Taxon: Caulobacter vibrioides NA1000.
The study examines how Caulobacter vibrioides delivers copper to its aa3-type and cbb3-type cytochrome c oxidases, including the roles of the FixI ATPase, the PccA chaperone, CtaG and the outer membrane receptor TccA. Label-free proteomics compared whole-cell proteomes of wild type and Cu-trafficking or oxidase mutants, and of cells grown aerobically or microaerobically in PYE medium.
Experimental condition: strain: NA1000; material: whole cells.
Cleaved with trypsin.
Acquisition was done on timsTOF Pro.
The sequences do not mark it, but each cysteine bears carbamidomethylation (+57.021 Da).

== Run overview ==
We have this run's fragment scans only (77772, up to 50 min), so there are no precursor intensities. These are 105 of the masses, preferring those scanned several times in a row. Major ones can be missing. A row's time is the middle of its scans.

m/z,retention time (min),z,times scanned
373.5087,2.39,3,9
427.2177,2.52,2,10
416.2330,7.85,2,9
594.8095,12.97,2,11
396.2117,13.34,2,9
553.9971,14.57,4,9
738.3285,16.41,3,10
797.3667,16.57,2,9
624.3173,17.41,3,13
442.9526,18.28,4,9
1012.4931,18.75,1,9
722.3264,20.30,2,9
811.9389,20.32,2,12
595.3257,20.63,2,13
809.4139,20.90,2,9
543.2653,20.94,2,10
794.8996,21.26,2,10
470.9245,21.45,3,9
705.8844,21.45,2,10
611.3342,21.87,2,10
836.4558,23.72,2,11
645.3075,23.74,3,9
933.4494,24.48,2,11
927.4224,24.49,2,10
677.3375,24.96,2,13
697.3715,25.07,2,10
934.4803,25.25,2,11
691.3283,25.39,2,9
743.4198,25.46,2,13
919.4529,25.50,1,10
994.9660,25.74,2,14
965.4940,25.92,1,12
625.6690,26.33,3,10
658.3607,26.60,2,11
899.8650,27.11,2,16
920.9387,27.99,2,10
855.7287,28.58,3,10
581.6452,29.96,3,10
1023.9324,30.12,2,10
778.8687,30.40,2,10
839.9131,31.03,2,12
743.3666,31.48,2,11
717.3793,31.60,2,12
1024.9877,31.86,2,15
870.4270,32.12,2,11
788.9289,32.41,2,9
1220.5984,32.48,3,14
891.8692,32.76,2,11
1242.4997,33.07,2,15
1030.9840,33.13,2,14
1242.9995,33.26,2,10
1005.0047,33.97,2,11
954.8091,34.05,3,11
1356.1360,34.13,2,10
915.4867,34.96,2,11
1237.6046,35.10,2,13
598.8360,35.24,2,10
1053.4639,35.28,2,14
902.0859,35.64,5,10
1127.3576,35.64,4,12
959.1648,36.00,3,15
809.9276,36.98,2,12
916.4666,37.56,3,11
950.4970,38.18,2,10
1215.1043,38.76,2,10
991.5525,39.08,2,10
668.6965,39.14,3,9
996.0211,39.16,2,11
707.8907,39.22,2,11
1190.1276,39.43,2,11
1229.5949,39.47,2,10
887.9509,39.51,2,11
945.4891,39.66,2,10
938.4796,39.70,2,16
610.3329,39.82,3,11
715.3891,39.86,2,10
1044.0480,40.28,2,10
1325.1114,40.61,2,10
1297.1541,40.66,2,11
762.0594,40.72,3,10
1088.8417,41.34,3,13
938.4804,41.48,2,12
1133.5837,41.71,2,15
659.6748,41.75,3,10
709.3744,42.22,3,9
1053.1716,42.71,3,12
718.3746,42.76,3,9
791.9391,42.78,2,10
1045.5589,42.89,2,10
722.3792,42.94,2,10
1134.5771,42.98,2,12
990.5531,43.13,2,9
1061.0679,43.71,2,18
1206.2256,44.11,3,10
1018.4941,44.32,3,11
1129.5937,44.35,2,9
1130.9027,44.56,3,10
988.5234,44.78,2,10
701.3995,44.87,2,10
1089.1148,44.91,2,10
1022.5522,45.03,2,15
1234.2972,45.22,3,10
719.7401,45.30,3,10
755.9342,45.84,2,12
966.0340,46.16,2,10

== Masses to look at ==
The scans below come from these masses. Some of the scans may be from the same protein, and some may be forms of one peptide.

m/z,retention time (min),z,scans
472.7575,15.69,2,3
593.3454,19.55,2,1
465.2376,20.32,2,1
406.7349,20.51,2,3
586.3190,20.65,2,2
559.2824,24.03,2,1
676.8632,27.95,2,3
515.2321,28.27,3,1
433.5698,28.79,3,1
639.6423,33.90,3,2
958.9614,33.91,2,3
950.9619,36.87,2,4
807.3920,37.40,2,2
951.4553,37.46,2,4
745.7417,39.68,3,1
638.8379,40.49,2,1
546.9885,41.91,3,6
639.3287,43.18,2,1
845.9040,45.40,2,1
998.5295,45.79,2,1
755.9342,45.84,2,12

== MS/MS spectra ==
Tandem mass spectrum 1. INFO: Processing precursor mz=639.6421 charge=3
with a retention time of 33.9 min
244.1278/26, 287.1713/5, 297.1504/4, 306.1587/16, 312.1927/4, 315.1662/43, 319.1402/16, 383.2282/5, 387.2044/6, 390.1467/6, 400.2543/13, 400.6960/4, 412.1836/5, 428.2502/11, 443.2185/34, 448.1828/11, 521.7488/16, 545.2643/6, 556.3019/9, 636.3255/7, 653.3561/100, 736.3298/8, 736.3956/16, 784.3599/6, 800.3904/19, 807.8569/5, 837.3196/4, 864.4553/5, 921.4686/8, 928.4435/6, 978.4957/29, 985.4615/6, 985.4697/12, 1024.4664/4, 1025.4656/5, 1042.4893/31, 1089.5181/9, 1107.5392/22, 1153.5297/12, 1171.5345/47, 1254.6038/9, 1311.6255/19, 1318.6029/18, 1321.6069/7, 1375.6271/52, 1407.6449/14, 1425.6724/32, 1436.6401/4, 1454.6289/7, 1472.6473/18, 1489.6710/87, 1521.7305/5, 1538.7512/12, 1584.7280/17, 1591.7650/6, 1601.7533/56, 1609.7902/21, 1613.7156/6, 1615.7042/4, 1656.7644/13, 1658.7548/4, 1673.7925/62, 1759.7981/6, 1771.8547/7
Assignments: 244.1278 = b3, 287.1713 = a4, 306.1587 = y2, 315.1662 = b4, 319.1402 = NGF internal, 390.1467 = GGQM[Oxidation] internal, 400.2543 = a5, 400.6960 = y6 2+, 428.2502 = b5, 443.2185 = y3, 448.1828 = NGFE internal, 521.7488 = y9 2+, 556.3019 = y4, 636.3255 = y5-NH3, 653.3561 = y5, 736.3298 = y13-H2O 2+, 736.3956 = y6-CH4SO, 800.3904 = y6, 864.4553 = y7-CH4SO, 921.4686 = y8-CH4SO, 928.4435 = y7, 978.4957 = y9-CH4SO, 985.4697 = y8, 1025.4656 = y9-NH3, 1042.4893 = y9, 1107.5392 = y10-CH4SO, 1153.5297 = y10-H2O, 1171.5345 = y10, 1254.6038 = y11-CH4SO, 1311.6255 = y12-CH4SO, 1318.6029 = y11, 1375.6271 = y12, 1425.6724 = y13-CH4SO, 1472.6473 = y13-NH3, 1489.6710 = y13, 1538.7512 = y14-CH4SO, 1584.7280 = y14-H2O, 1609.7902 = y15-CH4SO, 1656.7644 = y15-NH3, 1673.7925 = y15
Candidate: SGVAINGFEGGQM[Oxidation]PLHMR - 99%
Source protein: Large ribosomal subunit protein uL15 (rplO, B8H4F3)

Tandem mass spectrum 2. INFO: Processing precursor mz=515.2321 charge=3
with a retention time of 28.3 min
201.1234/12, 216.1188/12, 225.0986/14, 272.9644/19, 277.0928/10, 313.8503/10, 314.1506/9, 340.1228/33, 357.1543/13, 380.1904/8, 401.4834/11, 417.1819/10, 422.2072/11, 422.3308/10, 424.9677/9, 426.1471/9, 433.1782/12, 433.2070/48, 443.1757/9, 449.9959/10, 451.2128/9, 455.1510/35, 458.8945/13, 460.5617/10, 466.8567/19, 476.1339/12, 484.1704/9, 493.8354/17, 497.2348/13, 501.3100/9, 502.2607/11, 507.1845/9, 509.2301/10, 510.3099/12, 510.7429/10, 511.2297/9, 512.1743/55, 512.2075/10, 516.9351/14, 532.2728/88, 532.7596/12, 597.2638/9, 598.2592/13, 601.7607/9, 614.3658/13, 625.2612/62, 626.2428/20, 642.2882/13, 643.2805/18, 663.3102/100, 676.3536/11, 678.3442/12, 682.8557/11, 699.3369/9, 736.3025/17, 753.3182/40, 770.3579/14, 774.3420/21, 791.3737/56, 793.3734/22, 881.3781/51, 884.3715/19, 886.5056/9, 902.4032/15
Assignments: 225.0986 = a2, 340.1228 = b3, 433.2070 = y3, 451.2128 = y7-H2O 2+, 455.1510 = b4, 509.2301 = prec-H2O 3+, 512.1743 = b5, 532.2728 = y4, 597.2638 = a6, 625.2612 = b6, 663.3102 = y5, 736.3025 = b7-NH3, 753.3182 = b7, 774.3420 = y6-NH3, 791.3737 = y6, 881.3781 = b8, 902.4032 = y7-NH3
Candidate: DHSDGLQQMVEER - 99%
Source protein: Photosensory histidine protein kinase LovK (lovK, A0A0H3C379)

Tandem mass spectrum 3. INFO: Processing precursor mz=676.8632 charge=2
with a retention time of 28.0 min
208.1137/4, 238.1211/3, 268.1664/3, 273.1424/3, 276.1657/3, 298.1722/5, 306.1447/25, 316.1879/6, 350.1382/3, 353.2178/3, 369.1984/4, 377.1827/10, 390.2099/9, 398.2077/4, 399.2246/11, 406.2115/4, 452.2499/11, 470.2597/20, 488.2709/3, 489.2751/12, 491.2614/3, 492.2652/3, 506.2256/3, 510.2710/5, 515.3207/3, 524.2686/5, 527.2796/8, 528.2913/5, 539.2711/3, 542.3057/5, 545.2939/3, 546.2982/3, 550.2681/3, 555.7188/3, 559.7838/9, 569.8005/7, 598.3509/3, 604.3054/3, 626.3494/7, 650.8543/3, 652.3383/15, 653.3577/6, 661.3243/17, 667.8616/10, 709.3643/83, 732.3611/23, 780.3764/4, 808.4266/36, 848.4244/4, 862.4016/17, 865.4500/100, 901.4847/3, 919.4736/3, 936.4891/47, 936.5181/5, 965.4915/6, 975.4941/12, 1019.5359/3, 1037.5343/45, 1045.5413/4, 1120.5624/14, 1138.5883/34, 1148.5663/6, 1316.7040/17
Assignments: 298.1722 = b3-H2O, 316.1879 = b3, 390.2099 = y3, 399.2246 = b4-H2O, 470.2597 = b5-H2O, 488.2709 = b5, 489.2751 = y4, 510.2710 = y10-H2O 2+, 527.2796 = b6-H2O, 545.2939 = b6, 569.8005 = y11 2+, 626.3494 = y12 2+, 652.3383 = y5, 667.8616 = prec-H2O 2+, 709.3643 = y6, 808.4266 = y7, 848.4244 = y8-NH3, 865.4500 = y8, 919.4736 = y9-NH3, 936.4891 = y9, 1019.5359 = y10-H2O, 1037.5343 = y10, 1120.5624 = y11-H2O, 1138.5883 = y11
Candidate: TLTTAGVGYVQSR - 99%
Source protein: Cell division protein FtsA (ftsA, A0A0H3C9K0)
Probable second peptide in the scan: SFAAIEAGQAETR (2+, m/z 675.84): 276.1657 = y2, 306.1447 = b3, 377.1827 = b4, 604.3054 = y5, 661.3243 = y6, 732.3611 = y7

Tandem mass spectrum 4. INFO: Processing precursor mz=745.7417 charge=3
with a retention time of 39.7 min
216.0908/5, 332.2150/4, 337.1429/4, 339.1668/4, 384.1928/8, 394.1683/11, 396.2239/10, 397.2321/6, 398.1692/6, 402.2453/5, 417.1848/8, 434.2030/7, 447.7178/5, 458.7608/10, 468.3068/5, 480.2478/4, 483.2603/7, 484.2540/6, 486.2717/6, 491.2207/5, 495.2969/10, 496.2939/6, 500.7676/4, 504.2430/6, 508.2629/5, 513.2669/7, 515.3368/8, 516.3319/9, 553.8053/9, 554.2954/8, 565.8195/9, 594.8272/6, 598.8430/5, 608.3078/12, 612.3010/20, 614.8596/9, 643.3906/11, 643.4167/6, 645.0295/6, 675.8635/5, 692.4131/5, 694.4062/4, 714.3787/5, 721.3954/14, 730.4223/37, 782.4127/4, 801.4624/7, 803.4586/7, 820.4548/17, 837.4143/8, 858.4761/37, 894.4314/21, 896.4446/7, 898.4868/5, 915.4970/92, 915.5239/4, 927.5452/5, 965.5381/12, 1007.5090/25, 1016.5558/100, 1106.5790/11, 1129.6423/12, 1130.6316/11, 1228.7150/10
Assignments: 384.1928 = b5, 396.2239 = PGAGI internal, 402.2453 = y4, 480.2478 = PVEPG internal, 483.2603 = b6, 495.2969 = PGAGIV internal, 515.3368 = y5, 612.3010 = b7, 614.8596 = y13 2+, 643.3906 = y6, 730.4223 = y7, 801.4624 = y8, 803.4586 = y18-H2O 2+, 837.4143 = b10, 858.4761 = y9, 894.4314 = b11, 898.4868 = y10-NH3, 915.4970 = y10, 1007.5090 = b12, 1016.5558 = y11, 1106.5790 = b13, 1129.6423 = y12, 1228.7150 = y13
Candidate: ASGAPVEPGAGIVLTGGASQLAGVR - 99%
Source protein: Cell division protein FtsA (ftsA, A0A0H3C9K0)

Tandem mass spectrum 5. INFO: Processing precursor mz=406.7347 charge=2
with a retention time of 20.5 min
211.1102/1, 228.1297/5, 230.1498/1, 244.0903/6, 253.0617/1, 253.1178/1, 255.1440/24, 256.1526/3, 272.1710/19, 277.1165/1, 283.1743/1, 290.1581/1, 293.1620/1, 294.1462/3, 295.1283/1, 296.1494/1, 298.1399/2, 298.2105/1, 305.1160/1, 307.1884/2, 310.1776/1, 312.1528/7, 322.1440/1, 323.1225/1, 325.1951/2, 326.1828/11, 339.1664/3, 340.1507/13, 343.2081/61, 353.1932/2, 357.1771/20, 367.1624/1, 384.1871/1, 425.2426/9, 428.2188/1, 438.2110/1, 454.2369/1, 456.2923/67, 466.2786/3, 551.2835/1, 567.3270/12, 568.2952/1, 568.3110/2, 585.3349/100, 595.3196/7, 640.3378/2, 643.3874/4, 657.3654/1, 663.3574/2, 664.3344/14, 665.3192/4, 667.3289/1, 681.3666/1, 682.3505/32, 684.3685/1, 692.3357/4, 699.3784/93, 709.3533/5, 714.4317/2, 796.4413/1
Assignments: 211.1102 = b2-NH3, 244.0903 = NE internal, 255.1440 = y2-NH3, 272.1710 = y2, 325.1951 = y3-H2O, 326.1828 = y3-NH3, 339.1664 = b3-H2O, 340.1507 = b3-NH3, 343.2081 = y3, 357.1771 = b3, 456.2923 = y4, 567.3270 = y5-H2O, 568.3110 = y5-NH3, 585.3349 = y5, 681.3666 = y6-H2O, 682.3505 = y6-NH3, 699.3784 = y6
Candidate: LNELAPR - 99%
Source protein: Large ribosomal subunit protein uL15 (rplO, B8H4F3)

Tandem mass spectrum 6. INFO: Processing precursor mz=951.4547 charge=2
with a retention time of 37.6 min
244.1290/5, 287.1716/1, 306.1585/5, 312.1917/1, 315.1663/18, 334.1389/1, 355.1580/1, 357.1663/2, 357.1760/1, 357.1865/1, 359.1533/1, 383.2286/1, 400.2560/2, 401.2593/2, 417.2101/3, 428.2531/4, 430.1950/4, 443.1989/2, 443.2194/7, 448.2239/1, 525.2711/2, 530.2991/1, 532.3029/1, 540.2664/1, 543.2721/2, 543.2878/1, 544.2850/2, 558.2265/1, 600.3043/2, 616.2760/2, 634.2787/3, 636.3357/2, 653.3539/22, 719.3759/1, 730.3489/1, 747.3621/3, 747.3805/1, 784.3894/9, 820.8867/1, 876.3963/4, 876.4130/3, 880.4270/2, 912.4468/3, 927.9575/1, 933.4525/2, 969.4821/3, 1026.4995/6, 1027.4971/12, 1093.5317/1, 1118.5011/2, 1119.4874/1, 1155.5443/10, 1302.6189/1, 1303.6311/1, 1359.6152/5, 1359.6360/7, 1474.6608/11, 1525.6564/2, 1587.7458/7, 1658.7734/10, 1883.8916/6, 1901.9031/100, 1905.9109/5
Against scan 1, this peptide measures about 15.01 Da lighter. Recurring here: that scan's b3, b4, b5, y2, y3 and y5. Shifted by that mass: scan 1's y13 to 1474.6608, y15 to 1658.7734.
Assignments: 244.1290 = b3, 287.1716 = a4, 306.1585 = y2, 315.1663 = b4, 334.1389 = GFE internal, 357.1760 = AIN[Deamidated]G internal, 400.2560 = a5, 428.2531 = b5, 443.2194 = y3, 525.2711 = b6-H2O, 543.2721 = b6, 600.3043 = b7, 636.3357 = y5-NH3, 653.3539 = y5, 719.3759 = a8, 730.3489 = b8-NH3, 747.3621 = b8, 784.3894 = y6, 820.8867 = y15-H2O 2+, 876.4130 = b9, 912.4468 = y7, 969.4821 = y8, 1026.4995 = y9, 1118.5011 = b12, 1155.5443 = y10, 1302.6189 = y11, 1303.6311 = y11 isotope, 1359.6360 = y12, 1474.6608 = y13, 1587.7458 = y14, 1658.7734 = y15, 1901.9031 = prec
Candidate: SGVAIN[Deamidated]GFEGGQMPLHMR - 99%
Source protein: Large ribosomal subunit protein uL15 (rplO, B8H4F3)

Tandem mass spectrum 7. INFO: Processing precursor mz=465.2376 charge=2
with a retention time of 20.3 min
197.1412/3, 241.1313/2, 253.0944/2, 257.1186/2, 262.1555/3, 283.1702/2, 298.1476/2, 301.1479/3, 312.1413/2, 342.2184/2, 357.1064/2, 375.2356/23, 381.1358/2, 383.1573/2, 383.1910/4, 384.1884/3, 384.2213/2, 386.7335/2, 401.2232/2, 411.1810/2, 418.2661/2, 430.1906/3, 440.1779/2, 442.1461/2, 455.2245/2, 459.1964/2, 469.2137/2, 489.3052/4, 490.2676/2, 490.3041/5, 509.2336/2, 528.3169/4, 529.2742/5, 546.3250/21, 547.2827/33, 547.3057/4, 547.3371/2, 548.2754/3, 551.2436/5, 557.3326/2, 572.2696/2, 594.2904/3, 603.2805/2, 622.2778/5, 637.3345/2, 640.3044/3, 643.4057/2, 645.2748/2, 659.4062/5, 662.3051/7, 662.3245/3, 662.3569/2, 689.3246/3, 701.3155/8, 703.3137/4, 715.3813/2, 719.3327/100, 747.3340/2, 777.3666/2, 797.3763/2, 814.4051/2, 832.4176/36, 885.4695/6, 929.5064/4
Assignments: 262.1555 = y2, 375.2356 = y3, 383.1910 = b4, 490.2676 = y4, 529.2742 = y5-H2O, 547.2827 = y5, 645.2748 = y6-NH3, 662.3051 = y6, 701.3155 = y7-H2O, 719.3327 = y7, 814.4051 = y8-H2O, 832.4176 = y8
Candidate: PIGDGDLSR - 99%
Source protein: Cell division protein FtsA (ftsA, A0A0H3C9K0)

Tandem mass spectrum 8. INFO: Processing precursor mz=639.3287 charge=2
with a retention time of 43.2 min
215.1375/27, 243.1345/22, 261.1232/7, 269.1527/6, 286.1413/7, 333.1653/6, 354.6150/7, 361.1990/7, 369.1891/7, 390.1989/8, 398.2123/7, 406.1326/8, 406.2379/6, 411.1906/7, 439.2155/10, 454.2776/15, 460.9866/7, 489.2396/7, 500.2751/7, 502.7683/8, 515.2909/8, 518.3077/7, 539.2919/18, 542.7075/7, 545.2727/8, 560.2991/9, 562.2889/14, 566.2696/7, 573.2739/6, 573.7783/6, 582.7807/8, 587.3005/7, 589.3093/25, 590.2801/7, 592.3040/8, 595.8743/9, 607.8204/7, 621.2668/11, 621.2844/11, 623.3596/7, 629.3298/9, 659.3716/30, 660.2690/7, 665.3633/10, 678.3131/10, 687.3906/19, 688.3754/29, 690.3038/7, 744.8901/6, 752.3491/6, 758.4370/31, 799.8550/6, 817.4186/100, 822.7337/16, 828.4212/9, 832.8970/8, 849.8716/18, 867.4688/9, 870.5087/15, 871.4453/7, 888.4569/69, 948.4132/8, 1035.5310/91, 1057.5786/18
Assignments: 215.1375 = a2, 243.1345 = b2, 361.1990 = y2, 390.1989 = b3, 562.2889 = a5, 573.7783 = y9-H2O 2+, 582.7807 = y9 2+, 589.3093 = y4, 590.2801 = b5, 688.3754 = y5, 817.4186 = y6, 888.4569 = y7, 1035.5310 = y8
Candidate: LEFAEVN[Deamidated]LWR - 95%
Source protein: Large ribosomal subunit protein uL15 (rplO, B8H4F3)

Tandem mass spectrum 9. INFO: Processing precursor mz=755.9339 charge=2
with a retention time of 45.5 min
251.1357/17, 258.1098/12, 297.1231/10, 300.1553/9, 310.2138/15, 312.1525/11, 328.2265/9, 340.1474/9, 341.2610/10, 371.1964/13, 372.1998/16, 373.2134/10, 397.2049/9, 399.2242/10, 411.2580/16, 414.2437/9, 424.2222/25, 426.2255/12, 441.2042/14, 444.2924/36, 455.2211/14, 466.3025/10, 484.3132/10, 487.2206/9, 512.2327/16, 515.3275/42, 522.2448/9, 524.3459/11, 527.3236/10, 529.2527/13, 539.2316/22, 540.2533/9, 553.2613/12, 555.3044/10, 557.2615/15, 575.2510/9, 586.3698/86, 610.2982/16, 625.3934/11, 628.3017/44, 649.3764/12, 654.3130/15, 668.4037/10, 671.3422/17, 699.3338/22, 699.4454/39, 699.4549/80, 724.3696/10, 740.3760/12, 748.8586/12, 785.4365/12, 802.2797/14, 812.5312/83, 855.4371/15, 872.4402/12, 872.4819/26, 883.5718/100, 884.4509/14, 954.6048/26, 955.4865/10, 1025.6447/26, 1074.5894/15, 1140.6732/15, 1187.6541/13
Assignments: 258.1098 = b3, 300.1553 = LDA internal, 371.1964 = b4, 444.2924 = y4, 515.3275 = y5, 557.2615 = b6, 586.3698 = y6, 628.3017 = b7, 671.3422 = a8, 699.3338 = b8, 699.4549 = y7, 812.5312 = y8, 883.5718 = y9, 954.6048 = y10, 1025.6447 = y11, 1140.6732 = y12
Candidate: GAELDAAALIAAGVIR - 99%
Source protein: Large ribosomal subunit protein uL15 (rplO, B8H4F3)

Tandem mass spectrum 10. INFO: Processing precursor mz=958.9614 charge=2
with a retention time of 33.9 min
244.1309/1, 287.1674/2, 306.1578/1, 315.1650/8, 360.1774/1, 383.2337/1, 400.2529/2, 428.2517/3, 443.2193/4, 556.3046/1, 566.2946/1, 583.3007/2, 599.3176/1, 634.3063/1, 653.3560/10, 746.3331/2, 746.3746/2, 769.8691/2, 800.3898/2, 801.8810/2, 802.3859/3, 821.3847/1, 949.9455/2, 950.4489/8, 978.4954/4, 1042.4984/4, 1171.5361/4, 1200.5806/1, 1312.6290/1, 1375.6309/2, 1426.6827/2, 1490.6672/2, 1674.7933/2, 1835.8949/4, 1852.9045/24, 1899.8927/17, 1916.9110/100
The same neutral mass as scan 1, at another charge and at about the same time. The peaks in common include that scan's y2, y3, y4, y5, y6, y9, y10 and y12.
Assignments: 244.1309 = b3, 306.1578 = y2, 315.1650 = b4, 428.2517 = b5, 443.2193 = y3, 556.3046 = y4, 599.3176 = b7, 653.3560 = y5, 746.3746 = b8, 800.3898 = y6, 801.8810 = y14 2+, 949.9455 = prec-H2O 2+, 950.4489 = prec-NH3 2+, 978.4954 = y9-CH4SO, 1042.4984 = y9, 1171.5361 = y10, 1375.6309 = y12, 1916.9110 = prec
Candidate: SGVAINGFEGGQM[Oxidation]PLHMR - 99%
Source protein: Large ribosomal subunit protein uL15 (rplO, B8H4F3)

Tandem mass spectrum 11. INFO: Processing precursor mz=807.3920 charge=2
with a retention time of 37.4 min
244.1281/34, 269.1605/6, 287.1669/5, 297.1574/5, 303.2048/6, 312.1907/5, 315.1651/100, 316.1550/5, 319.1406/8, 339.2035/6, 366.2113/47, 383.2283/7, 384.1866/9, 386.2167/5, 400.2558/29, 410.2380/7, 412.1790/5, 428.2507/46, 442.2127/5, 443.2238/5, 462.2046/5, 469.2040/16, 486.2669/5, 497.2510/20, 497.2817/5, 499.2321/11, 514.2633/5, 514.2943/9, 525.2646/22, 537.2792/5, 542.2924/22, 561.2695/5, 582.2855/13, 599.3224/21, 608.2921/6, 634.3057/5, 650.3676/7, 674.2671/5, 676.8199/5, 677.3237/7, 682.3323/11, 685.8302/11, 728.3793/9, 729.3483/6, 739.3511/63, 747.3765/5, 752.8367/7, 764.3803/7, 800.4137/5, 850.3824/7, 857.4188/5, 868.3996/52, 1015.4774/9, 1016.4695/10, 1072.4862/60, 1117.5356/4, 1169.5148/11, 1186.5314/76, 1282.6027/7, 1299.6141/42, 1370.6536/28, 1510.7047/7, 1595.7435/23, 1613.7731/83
Compared with scan 6, this peptide measures about 288.13 Da lighter. Recurring here: that scan's b3, b4 and b5. Moved by the same mass: that scan's y13 to 1186.5314 (y11 here), y14 to 1299.6141 (y12 here), y15 to 1370.6536 (y13 here).
Assignments: 244.1281 = b3, 269.1605 = y2, 297.1574 = b4-H2O, 315.1651 = b4, 319.1406 = NGF internal, 366.2113 = y3, 400.2558 = a5, 410.2380 = b5-H2O, 428.2507 = b5, 497.2510 = y4, 499.2321 = y9-H2O 2+, 514.2943 = a6, 525.2646 = b6-NH3, 542.2924 = b6, 582.2855 = b7-NH3, 599.3224 = b7, 608.2921 = y5-NH3, 676.8199 = y13-H2O 2+, 677.3237 = y13-NH3 2+, 682.3323 = y6, 685.8302 = y13 2+, 728.3793 = b8-H2O, 729.3483 = b8-NH3, 739.3511 = y7, 850.3824 = y8-H2O, 857.4188 = b9-H2O, 868.3996 = y8, 1015.4774 = y9, 1072.4862 = y10, 1117.5356 = b12, 1169.5148 = y11-NH3, 1186.5314 = y11, 1282.6027 = y12-NH3, 1299.6141 = y12, 1370.6536 = y13, 1613.7731 = prec
Candidate: SGVAINGFEGGQMPLH - 99%
Source protein: Large ribosomal subunit protein uL15 (rplO, B8H4F3)

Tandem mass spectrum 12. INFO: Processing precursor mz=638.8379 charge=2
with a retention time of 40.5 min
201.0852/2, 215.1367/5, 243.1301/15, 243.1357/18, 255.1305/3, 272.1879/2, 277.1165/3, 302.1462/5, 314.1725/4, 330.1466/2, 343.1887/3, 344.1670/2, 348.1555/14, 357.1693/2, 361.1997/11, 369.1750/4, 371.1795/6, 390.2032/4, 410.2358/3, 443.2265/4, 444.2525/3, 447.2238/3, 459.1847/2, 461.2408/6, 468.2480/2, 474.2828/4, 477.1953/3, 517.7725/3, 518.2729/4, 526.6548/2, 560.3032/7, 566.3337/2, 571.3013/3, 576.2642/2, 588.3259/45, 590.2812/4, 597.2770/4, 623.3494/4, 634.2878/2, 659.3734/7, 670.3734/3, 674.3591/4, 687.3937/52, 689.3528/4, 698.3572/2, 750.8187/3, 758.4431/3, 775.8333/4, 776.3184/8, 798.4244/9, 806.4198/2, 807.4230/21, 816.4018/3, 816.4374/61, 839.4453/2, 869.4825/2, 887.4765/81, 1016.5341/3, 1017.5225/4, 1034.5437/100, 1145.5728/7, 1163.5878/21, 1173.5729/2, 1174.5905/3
Relative to scan 8, the neutral mass is about 0.98 Da lighter. Recurring here: scan 8's b2, b3, b5 and y2. Moved by the same mass: that scan's y4 to 588.3259, y5 to 687.3937, y6 to 816.4374, y7 to 887.4765, y8 to 1034.5437.
Assignments: 201.0852 = AE internal, 215.1367 = a2, 243.1357 = b2, 277.1165 = EF internal, 330.1466 = EFA-H2O internal, 343.1887 = y2-H2O, 348.1555 = EFA internal, 361.1997 = y2, 390.2032 = b3, 443.2265 = b4-H2O, 447.2238 = FAEV internal, 461.2408 = b4, 474.2828 = y3, 477.1953 = EFAE internal, 517.7725 = y8 2+, 571.3013 = y4-NH3, 588.3259 = y4, 590.2812 = b5, 670.3734 = y5-NH3, 687.3937 = y5, 689.3528 = b6, 798.4244 = y6-H2O, 816.4374 = y6, 887.4765 = y7, 1016.5341 = y8-H2O, 1017.5225 = y8-NH3, 1034.5437 = y8, 1145.5728 = y9-H2O, 1163.5878 = y9
Candidate: LEFAEVNLWR - 99%
Source protein: Large ribosomal subunit protein uL15 (rplO, B8H4F3)

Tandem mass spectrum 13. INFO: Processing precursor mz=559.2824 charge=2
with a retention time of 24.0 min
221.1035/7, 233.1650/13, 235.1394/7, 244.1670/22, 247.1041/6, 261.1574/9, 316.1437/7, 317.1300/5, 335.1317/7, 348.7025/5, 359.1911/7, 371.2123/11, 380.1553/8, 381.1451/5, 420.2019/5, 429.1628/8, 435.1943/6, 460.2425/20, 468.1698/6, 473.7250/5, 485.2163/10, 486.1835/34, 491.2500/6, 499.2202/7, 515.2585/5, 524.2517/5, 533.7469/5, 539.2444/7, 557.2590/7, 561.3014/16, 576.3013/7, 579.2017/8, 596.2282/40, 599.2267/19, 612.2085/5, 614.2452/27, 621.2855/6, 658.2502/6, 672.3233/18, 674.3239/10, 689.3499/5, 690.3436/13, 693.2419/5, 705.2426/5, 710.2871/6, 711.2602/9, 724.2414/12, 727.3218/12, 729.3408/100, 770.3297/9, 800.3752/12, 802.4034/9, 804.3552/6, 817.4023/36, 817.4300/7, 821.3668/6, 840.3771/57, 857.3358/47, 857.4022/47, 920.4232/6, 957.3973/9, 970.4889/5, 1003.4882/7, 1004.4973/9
Assignments: 233.1650 = a2, 244.1670 = y2, 261.1574 = b2, 359.1911 = y3, 371.2123 = b3-H2O, 420.2019 = y8-H2O 2+, 429.1628 = PDTD internal, 460.2425 = y4, 557.2590 = y5-H2O, 672.3233 = y6, 729.3408 = y7, 840.3771 = y8-NH3, 857.4022 = y8, 970.4889 = y9
Candidate: FLQGPDTDPK - 99%
Source protein: Photosensory histidine protein kinase LovK (lovK, A0A0H3C379)

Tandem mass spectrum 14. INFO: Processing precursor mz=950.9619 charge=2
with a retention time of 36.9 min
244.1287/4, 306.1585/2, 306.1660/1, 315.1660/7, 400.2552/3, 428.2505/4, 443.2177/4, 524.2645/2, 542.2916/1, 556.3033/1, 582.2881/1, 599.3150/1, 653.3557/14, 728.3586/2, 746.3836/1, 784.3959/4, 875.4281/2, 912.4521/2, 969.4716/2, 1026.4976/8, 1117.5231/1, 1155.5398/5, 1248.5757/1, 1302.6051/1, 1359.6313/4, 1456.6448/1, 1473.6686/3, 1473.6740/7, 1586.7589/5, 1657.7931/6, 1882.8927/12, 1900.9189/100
Relative to scan 6, this peptide measures about 0.99 Da lighter. Recurring here: that scan's y5, y6, y7, y8, y9, y10, y11 and y12. Moved by the same mass: that scan's b6 to 542.2916, b7 to 599.3150, b8 to 746.3836, b9 to 875.4281, b12 to 1117.5231.
Assignments: 244.1287 = b3, 306.1585 = y2, 315.1660 = b4, 400.2552 = a5, 428.2505 = b5, 443.2177 = y3, 542.2916 = b6, 556.3033 = y4, 582.2881 = b7-NH3, 599.3150 = b7, 653.3557 = y5, 746.3836 = b8, 784.3959 = y6, 875.4281 = b9, 912.4521 = y7, 969.4716 = y8, 1026.4976 = y9, 1117.5231 = b12, 1155.5398 = y10, 1248.5757 = b13, 1302.6051 = y11, 1359.6313 = y12, 1456.6448 = y13-NH3, 1473.6740 = y13, 1586.7589 = y14, 1657.7931 = y15, 1900.9189 = prec
Candidate: SGVAINGFEGGQMPLHMR - 99%
Source protein: Large ribosomal subunit protein uL15 (rplO, B8H4F3)

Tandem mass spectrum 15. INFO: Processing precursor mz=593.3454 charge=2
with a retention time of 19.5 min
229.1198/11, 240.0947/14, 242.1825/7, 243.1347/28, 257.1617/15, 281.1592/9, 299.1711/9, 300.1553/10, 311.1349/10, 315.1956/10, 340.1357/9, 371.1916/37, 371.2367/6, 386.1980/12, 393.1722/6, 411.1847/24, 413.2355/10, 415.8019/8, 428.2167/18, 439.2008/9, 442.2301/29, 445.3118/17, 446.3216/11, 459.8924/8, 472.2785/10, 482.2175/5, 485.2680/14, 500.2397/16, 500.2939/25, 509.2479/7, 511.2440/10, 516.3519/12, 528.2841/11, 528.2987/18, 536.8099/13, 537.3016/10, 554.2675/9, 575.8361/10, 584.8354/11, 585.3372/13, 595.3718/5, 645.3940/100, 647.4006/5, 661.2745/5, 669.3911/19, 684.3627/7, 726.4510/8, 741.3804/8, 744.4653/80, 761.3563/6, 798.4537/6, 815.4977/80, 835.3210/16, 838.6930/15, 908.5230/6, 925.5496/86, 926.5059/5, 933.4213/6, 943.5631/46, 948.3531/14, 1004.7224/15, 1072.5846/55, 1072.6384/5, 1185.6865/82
Assignments: 229.1198 = VE internal, 243.1347 = b2, 257.1617 = AGK internal, 299.1711 = QAV internal, 300.1553 = AVE internal, 371.1916 = b3, 428.2167 = EQAV internal, 442.2301 = b4, 445.3118 = y4, 472.2785 = y9 2+, 516.3519 = y5, 528.2841 = y10-NH3 2+, 536.8099 = y10 2+, 584.8354 = prec-NH3 2+, 585.3372 = prec-NH3 2+ isotope, 645.3940 = y6, 726.4510 = y7-H2O, 741.3804 = b7, 744.4653 = y7, 815.4977 = y8, 925.5496 = y9-H2O, 926.5059 = b9, 943.5631 = y9, 1072.5846 = y10, 1185.6865 = prec
Candidate: LEQAVEAGKIK - 99%
Source protein: Large ribosomal subunit protein uL15 (rplO, B8H4F3)

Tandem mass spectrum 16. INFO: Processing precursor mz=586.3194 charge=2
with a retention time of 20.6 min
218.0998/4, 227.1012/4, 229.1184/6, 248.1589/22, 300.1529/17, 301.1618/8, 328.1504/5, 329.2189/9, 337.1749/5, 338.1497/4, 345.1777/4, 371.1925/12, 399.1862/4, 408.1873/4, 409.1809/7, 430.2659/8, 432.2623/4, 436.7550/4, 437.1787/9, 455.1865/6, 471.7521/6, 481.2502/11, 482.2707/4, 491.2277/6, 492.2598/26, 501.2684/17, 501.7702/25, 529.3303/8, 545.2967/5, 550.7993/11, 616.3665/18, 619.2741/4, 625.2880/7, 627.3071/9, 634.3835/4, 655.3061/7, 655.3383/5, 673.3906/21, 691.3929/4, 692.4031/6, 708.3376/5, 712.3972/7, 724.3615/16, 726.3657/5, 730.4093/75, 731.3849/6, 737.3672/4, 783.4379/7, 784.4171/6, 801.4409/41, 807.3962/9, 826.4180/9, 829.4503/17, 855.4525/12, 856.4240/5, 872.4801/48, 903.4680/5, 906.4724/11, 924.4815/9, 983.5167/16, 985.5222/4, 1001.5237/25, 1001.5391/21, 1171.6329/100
Assignments: none
Candidate: no peptide assigned

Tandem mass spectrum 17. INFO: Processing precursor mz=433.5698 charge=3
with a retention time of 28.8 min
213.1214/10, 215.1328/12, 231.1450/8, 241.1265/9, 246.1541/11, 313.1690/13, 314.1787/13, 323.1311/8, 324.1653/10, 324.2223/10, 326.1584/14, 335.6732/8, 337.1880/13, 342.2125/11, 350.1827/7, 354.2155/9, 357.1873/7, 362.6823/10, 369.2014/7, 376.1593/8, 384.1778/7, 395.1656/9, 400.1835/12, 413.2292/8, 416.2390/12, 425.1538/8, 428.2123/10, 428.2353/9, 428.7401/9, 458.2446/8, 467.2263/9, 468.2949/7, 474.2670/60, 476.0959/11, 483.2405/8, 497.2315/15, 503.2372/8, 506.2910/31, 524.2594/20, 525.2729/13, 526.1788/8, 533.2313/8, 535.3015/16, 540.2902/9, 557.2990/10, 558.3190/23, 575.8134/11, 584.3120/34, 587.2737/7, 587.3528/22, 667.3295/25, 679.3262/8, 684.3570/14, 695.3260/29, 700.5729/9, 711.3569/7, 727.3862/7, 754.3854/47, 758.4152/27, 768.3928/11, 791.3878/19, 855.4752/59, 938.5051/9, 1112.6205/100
Assignments: 246.1541 = y2, 314.1787 = y6-NH3 2+, 342.2125 = y3-NH3, 400.1835 = NGLD internal, 413.2292 = b7 2+, 416.2390 = a3, 428.2353 = y8 2+, 428.7401 = y8 2+ isotope, 474.2670 = y4, 506.2910 = y9 2+, 524.2594 = b4-NH3, 587.3528 = y5, 695.3260 = b6-NH3, 758.4152 = y7, 855.4752 = y8, 1112.6205 = y10
Candidate: WTRPNGLDIAR - 99%
Source protein: Gamma-glutamyl phosphate reductase (proA, Q9A2X6)

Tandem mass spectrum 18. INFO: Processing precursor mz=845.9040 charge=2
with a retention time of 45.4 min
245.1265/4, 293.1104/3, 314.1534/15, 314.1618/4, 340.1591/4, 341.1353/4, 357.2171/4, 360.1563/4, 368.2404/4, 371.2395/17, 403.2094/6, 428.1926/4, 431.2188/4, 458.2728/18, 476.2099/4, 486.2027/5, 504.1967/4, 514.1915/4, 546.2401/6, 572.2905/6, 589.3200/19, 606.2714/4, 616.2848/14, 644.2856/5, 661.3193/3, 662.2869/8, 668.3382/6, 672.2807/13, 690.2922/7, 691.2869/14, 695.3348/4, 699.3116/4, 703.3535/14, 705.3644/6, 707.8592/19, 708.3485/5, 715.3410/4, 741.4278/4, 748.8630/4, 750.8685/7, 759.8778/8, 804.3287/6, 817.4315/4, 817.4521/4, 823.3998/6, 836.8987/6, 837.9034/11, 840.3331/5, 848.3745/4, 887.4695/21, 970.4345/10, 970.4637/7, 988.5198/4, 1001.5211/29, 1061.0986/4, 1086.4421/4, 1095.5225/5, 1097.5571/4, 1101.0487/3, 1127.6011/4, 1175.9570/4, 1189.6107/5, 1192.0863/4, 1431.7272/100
Assignments: 245.1265 = PF internal, 371.2395 = y3, 458.2728 = y4, 486.2027 = b5-H2O, 572.2905 = y5-NH3, 589.3200 = y5, 616.2848 = PFWNA internal, 672.2807 = b6-H2O, 690.2922 = b6, 703.3535 = y6, 707.8592 = y12-NH3 2+, 750.8685 = y13-H2O 2+, 759.8778 = y13 2+, 804.3287 = b7, 836.8987 = prec-H2O 2+, 887.4695 = y8, 970.4345 = b9-H2O, 1001.5211 = y9, 1431.7272 = y12
Candidate: DGSPFWNALNMSPVR - 99%
Source protein: Photosensory histidine protein kinase LovK (lovK, A0A0H3C379)

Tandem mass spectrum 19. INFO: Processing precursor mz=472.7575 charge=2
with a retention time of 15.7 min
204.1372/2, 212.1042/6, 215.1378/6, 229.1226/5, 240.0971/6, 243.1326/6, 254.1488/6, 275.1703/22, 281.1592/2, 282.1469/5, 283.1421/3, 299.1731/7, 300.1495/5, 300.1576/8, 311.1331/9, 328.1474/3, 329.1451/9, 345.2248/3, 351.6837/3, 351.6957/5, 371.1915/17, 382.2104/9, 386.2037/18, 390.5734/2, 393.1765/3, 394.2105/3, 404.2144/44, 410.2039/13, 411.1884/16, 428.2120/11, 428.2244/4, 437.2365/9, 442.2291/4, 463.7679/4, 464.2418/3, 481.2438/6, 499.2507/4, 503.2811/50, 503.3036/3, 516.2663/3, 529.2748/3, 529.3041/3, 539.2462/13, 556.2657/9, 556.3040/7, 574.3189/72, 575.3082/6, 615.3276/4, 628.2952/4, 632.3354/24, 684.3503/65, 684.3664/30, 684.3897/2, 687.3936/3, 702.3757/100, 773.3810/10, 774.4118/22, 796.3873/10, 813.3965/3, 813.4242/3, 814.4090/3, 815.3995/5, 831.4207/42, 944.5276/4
Relative to scan 15, this peptide measures about 241.18 Da lighter. Shared peaks include scan 15's b2, b3 and b4. Moved by the same mass: that scan's y4 to 204.1372 (y2 here), y5 to 275.1703 (y3 here), y6 to 404.2144 (y4 here), y7 to 503.2811 (y5 here), y8 to 574.3189 (y6 here).
Assignments: 204.1372 = y2, 215.1378 = a2, 243.1326 = b2, 275.1703 = y3, 282.1469 = AVE-H2O internal, 299.1731 = QAV internal, 300.1576 = AVE internal, 311.1331 = EQA-H2O internal, 329.1451 = EQA internal, 351.6957 = y7 2+, 371.1915 = b3, 386.2037 = y4-H2O, 404.2144 = y4, 428.2120 = EQAV internal, 442.2291 = b4, 464.2418 = prec-NH3 2+, 503.2811 = y5, 556.3040 = y6-H2O, 574.3189 = y6, 684.3664 = y7-H2O, 702.3757 = y7, 831.4207 = y8
Candidate: LEQAVEAGK - 99%
Source protein: Large ribosomal subunit protein uL15 (rplO, B8H4F3)

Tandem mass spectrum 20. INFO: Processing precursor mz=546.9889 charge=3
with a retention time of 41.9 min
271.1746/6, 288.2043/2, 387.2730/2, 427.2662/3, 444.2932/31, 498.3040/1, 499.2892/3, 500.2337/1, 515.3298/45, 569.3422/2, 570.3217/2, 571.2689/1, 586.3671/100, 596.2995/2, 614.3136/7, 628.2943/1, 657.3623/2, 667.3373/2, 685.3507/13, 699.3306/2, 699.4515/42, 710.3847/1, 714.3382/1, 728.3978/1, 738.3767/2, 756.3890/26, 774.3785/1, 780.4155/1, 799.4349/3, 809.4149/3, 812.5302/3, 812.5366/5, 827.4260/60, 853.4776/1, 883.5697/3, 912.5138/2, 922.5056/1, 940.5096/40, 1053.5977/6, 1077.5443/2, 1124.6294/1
Relative to scan 9, this peptide measures about 128.09 Da heavier. Recurring here: that scan's y4, y5, y6, y7, y8 and y9. Shifted by that mass: that scan's b4 to 499.2892 (b5 here), b6 to 685.3507 (b7 here), b7 to 756.3890 (b8 here), b8 to 827.4260 (b9 here).
Assignments: 271.1746 = y2-NH3, 288.2043 = y2, 387.2730 = y3, 427.2662 = y4-NH3, 444.2932 = y4, 498.3040 = y5-NH3, 499.2892 = b5, 515.3298 = y5, 569.3422 = y6-NH3, 586.3671 = y6, 596.2995 = b6-H2O, 614.3136 = b6, 667.3373 = b7-H2O, 685.3507 = b7, 699.4515 = y7, 728.3978 = a8, 738.3767 = b8-H2O, 756.3890 = b8, 799.4349 = a9, 809.4149 = b9-H2O, 812.5366 = y8, 827.4260 = b9, 883.5697 = y9, 912.5138 = a10, 922.5056 = b10-H2O, 940.5096 = b10, 1053.5977 = b11, 1124.6294 = b12
Candidate: KGAELDAAALIAAGVIR - 99%
Source protein: Large ribosomal subunit protein uL15 (rplO, B8H4F3)

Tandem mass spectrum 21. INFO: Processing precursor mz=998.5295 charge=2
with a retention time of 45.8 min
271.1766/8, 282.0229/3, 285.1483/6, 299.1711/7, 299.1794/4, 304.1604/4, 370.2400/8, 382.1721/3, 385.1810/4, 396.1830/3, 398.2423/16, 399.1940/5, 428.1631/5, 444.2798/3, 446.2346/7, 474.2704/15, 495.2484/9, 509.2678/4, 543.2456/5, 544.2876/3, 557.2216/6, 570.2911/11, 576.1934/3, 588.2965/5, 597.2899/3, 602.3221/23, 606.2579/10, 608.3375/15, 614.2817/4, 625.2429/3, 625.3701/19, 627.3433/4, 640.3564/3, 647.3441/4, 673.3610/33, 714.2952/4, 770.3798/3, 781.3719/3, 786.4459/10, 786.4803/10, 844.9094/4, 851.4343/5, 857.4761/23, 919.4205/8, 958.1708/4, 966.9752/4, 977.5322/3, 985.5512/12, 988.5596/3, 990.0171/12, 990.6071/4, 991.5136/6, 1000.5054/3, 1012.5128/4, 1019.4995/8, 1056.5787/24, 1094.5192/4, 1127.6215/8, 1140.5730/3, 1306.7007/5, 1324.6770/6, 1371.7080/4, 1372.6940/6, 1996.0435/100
Assignments: 271.1766 = a4, 299.1711 = b4, 304.1604 = y2, 398.2423 = b5, 474.2704 = y4, 495.2484 = b6-NH3, 602.3221 = y5, 608.3375 = b7-NH3, 625.3701 = b7, 673.3610 = y6, 786.4459 = y7, 851.4343 = b9-H2O, 857.4761 = y8, 985.5512 = y9, 990.0171 = prec-NH3 2+, 1056.5787 = y10, 1127.6215 = y11, 1371.7080 = y13, 1996.0435 = prec
Candidate: GGAIVNLDEAAQAIAQAVER - 99%
Source protein: Cell division protein FtsA (ftsA, A0A0H3C9K0)

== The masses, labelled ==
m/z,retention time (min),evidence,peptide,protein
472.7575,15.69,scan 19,LEQAVEAGK,rplO
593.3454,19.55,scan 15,LEQAVEAGKIK,rplO
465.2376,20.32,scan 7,PIGDGDLSR,ftsA
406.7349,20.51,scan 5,LNELAPR,rplO
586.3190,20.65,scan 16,not assigned,-
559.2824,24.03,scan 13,FLQGPDTDPK,lovK
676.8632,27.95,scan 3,TLTTAGVGYVQSR,ftsA
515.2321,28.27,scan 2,DHSDGLQQMVEER,lovK
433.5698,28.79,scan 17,WTRPNGLDIAR,proA
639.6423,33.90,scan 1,SGVAINGFEGGQM[Oxidation]PLHMR,rplO
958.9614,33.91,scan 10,SGVAINGFEGGQM[Oxidation]PLHMR,rplO
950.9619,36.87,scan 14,SGVAINGFEGGQMPLHMR,rplO
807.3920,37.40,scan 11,SGVAINGFEGGQMPLH,rplO
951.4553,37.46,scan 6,SGVAIN[Deamidated]GFEGGQMPLHMR,rplO
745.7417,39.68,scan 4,ASGAPVEPGAGIVLTGGASQLAGVR,ftsA
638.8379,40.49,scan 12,LEFAEVNLWR,rplO
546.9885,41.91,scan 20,KGAELDAAALIAAGVIR,rplO
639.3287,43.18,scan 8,LEFAEVN[Deamidated]LWR,rplO
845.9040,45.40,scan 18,DGSPFWNALNMSPVR,lovK
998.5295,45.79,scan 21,GGAIVNLDEAAQAIAQAVER,ftsA
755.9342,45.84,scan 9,GAELDAAALIAAGVIR,rplO

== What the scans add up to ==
- Scans 1, 5, 6, 8, 9, 10, 11, 12, 14, 15, 19 and 20: 8 peptides of Large ribosomal subunit protein uL15 (rplO, B8H4F3). These scans cover residues 4-10, 43-60 and 72-109 of its 161 residues.
- Scans 2, 13 and 18: 3 peptides of Photosensory histidine protein kinase LovK (lovK, A0A0H3C379). These scans cover residues 72-81, 106-120 and 148-160 of its 368 residues.
- Scans 3, 4, 7 and 21: 4 peptides of Cell division protein FtsA (ftsA, A0A0H3C9K0). These scans cover residues 50-62, 66-85, 121-129 and 335-359 of its 441 residues.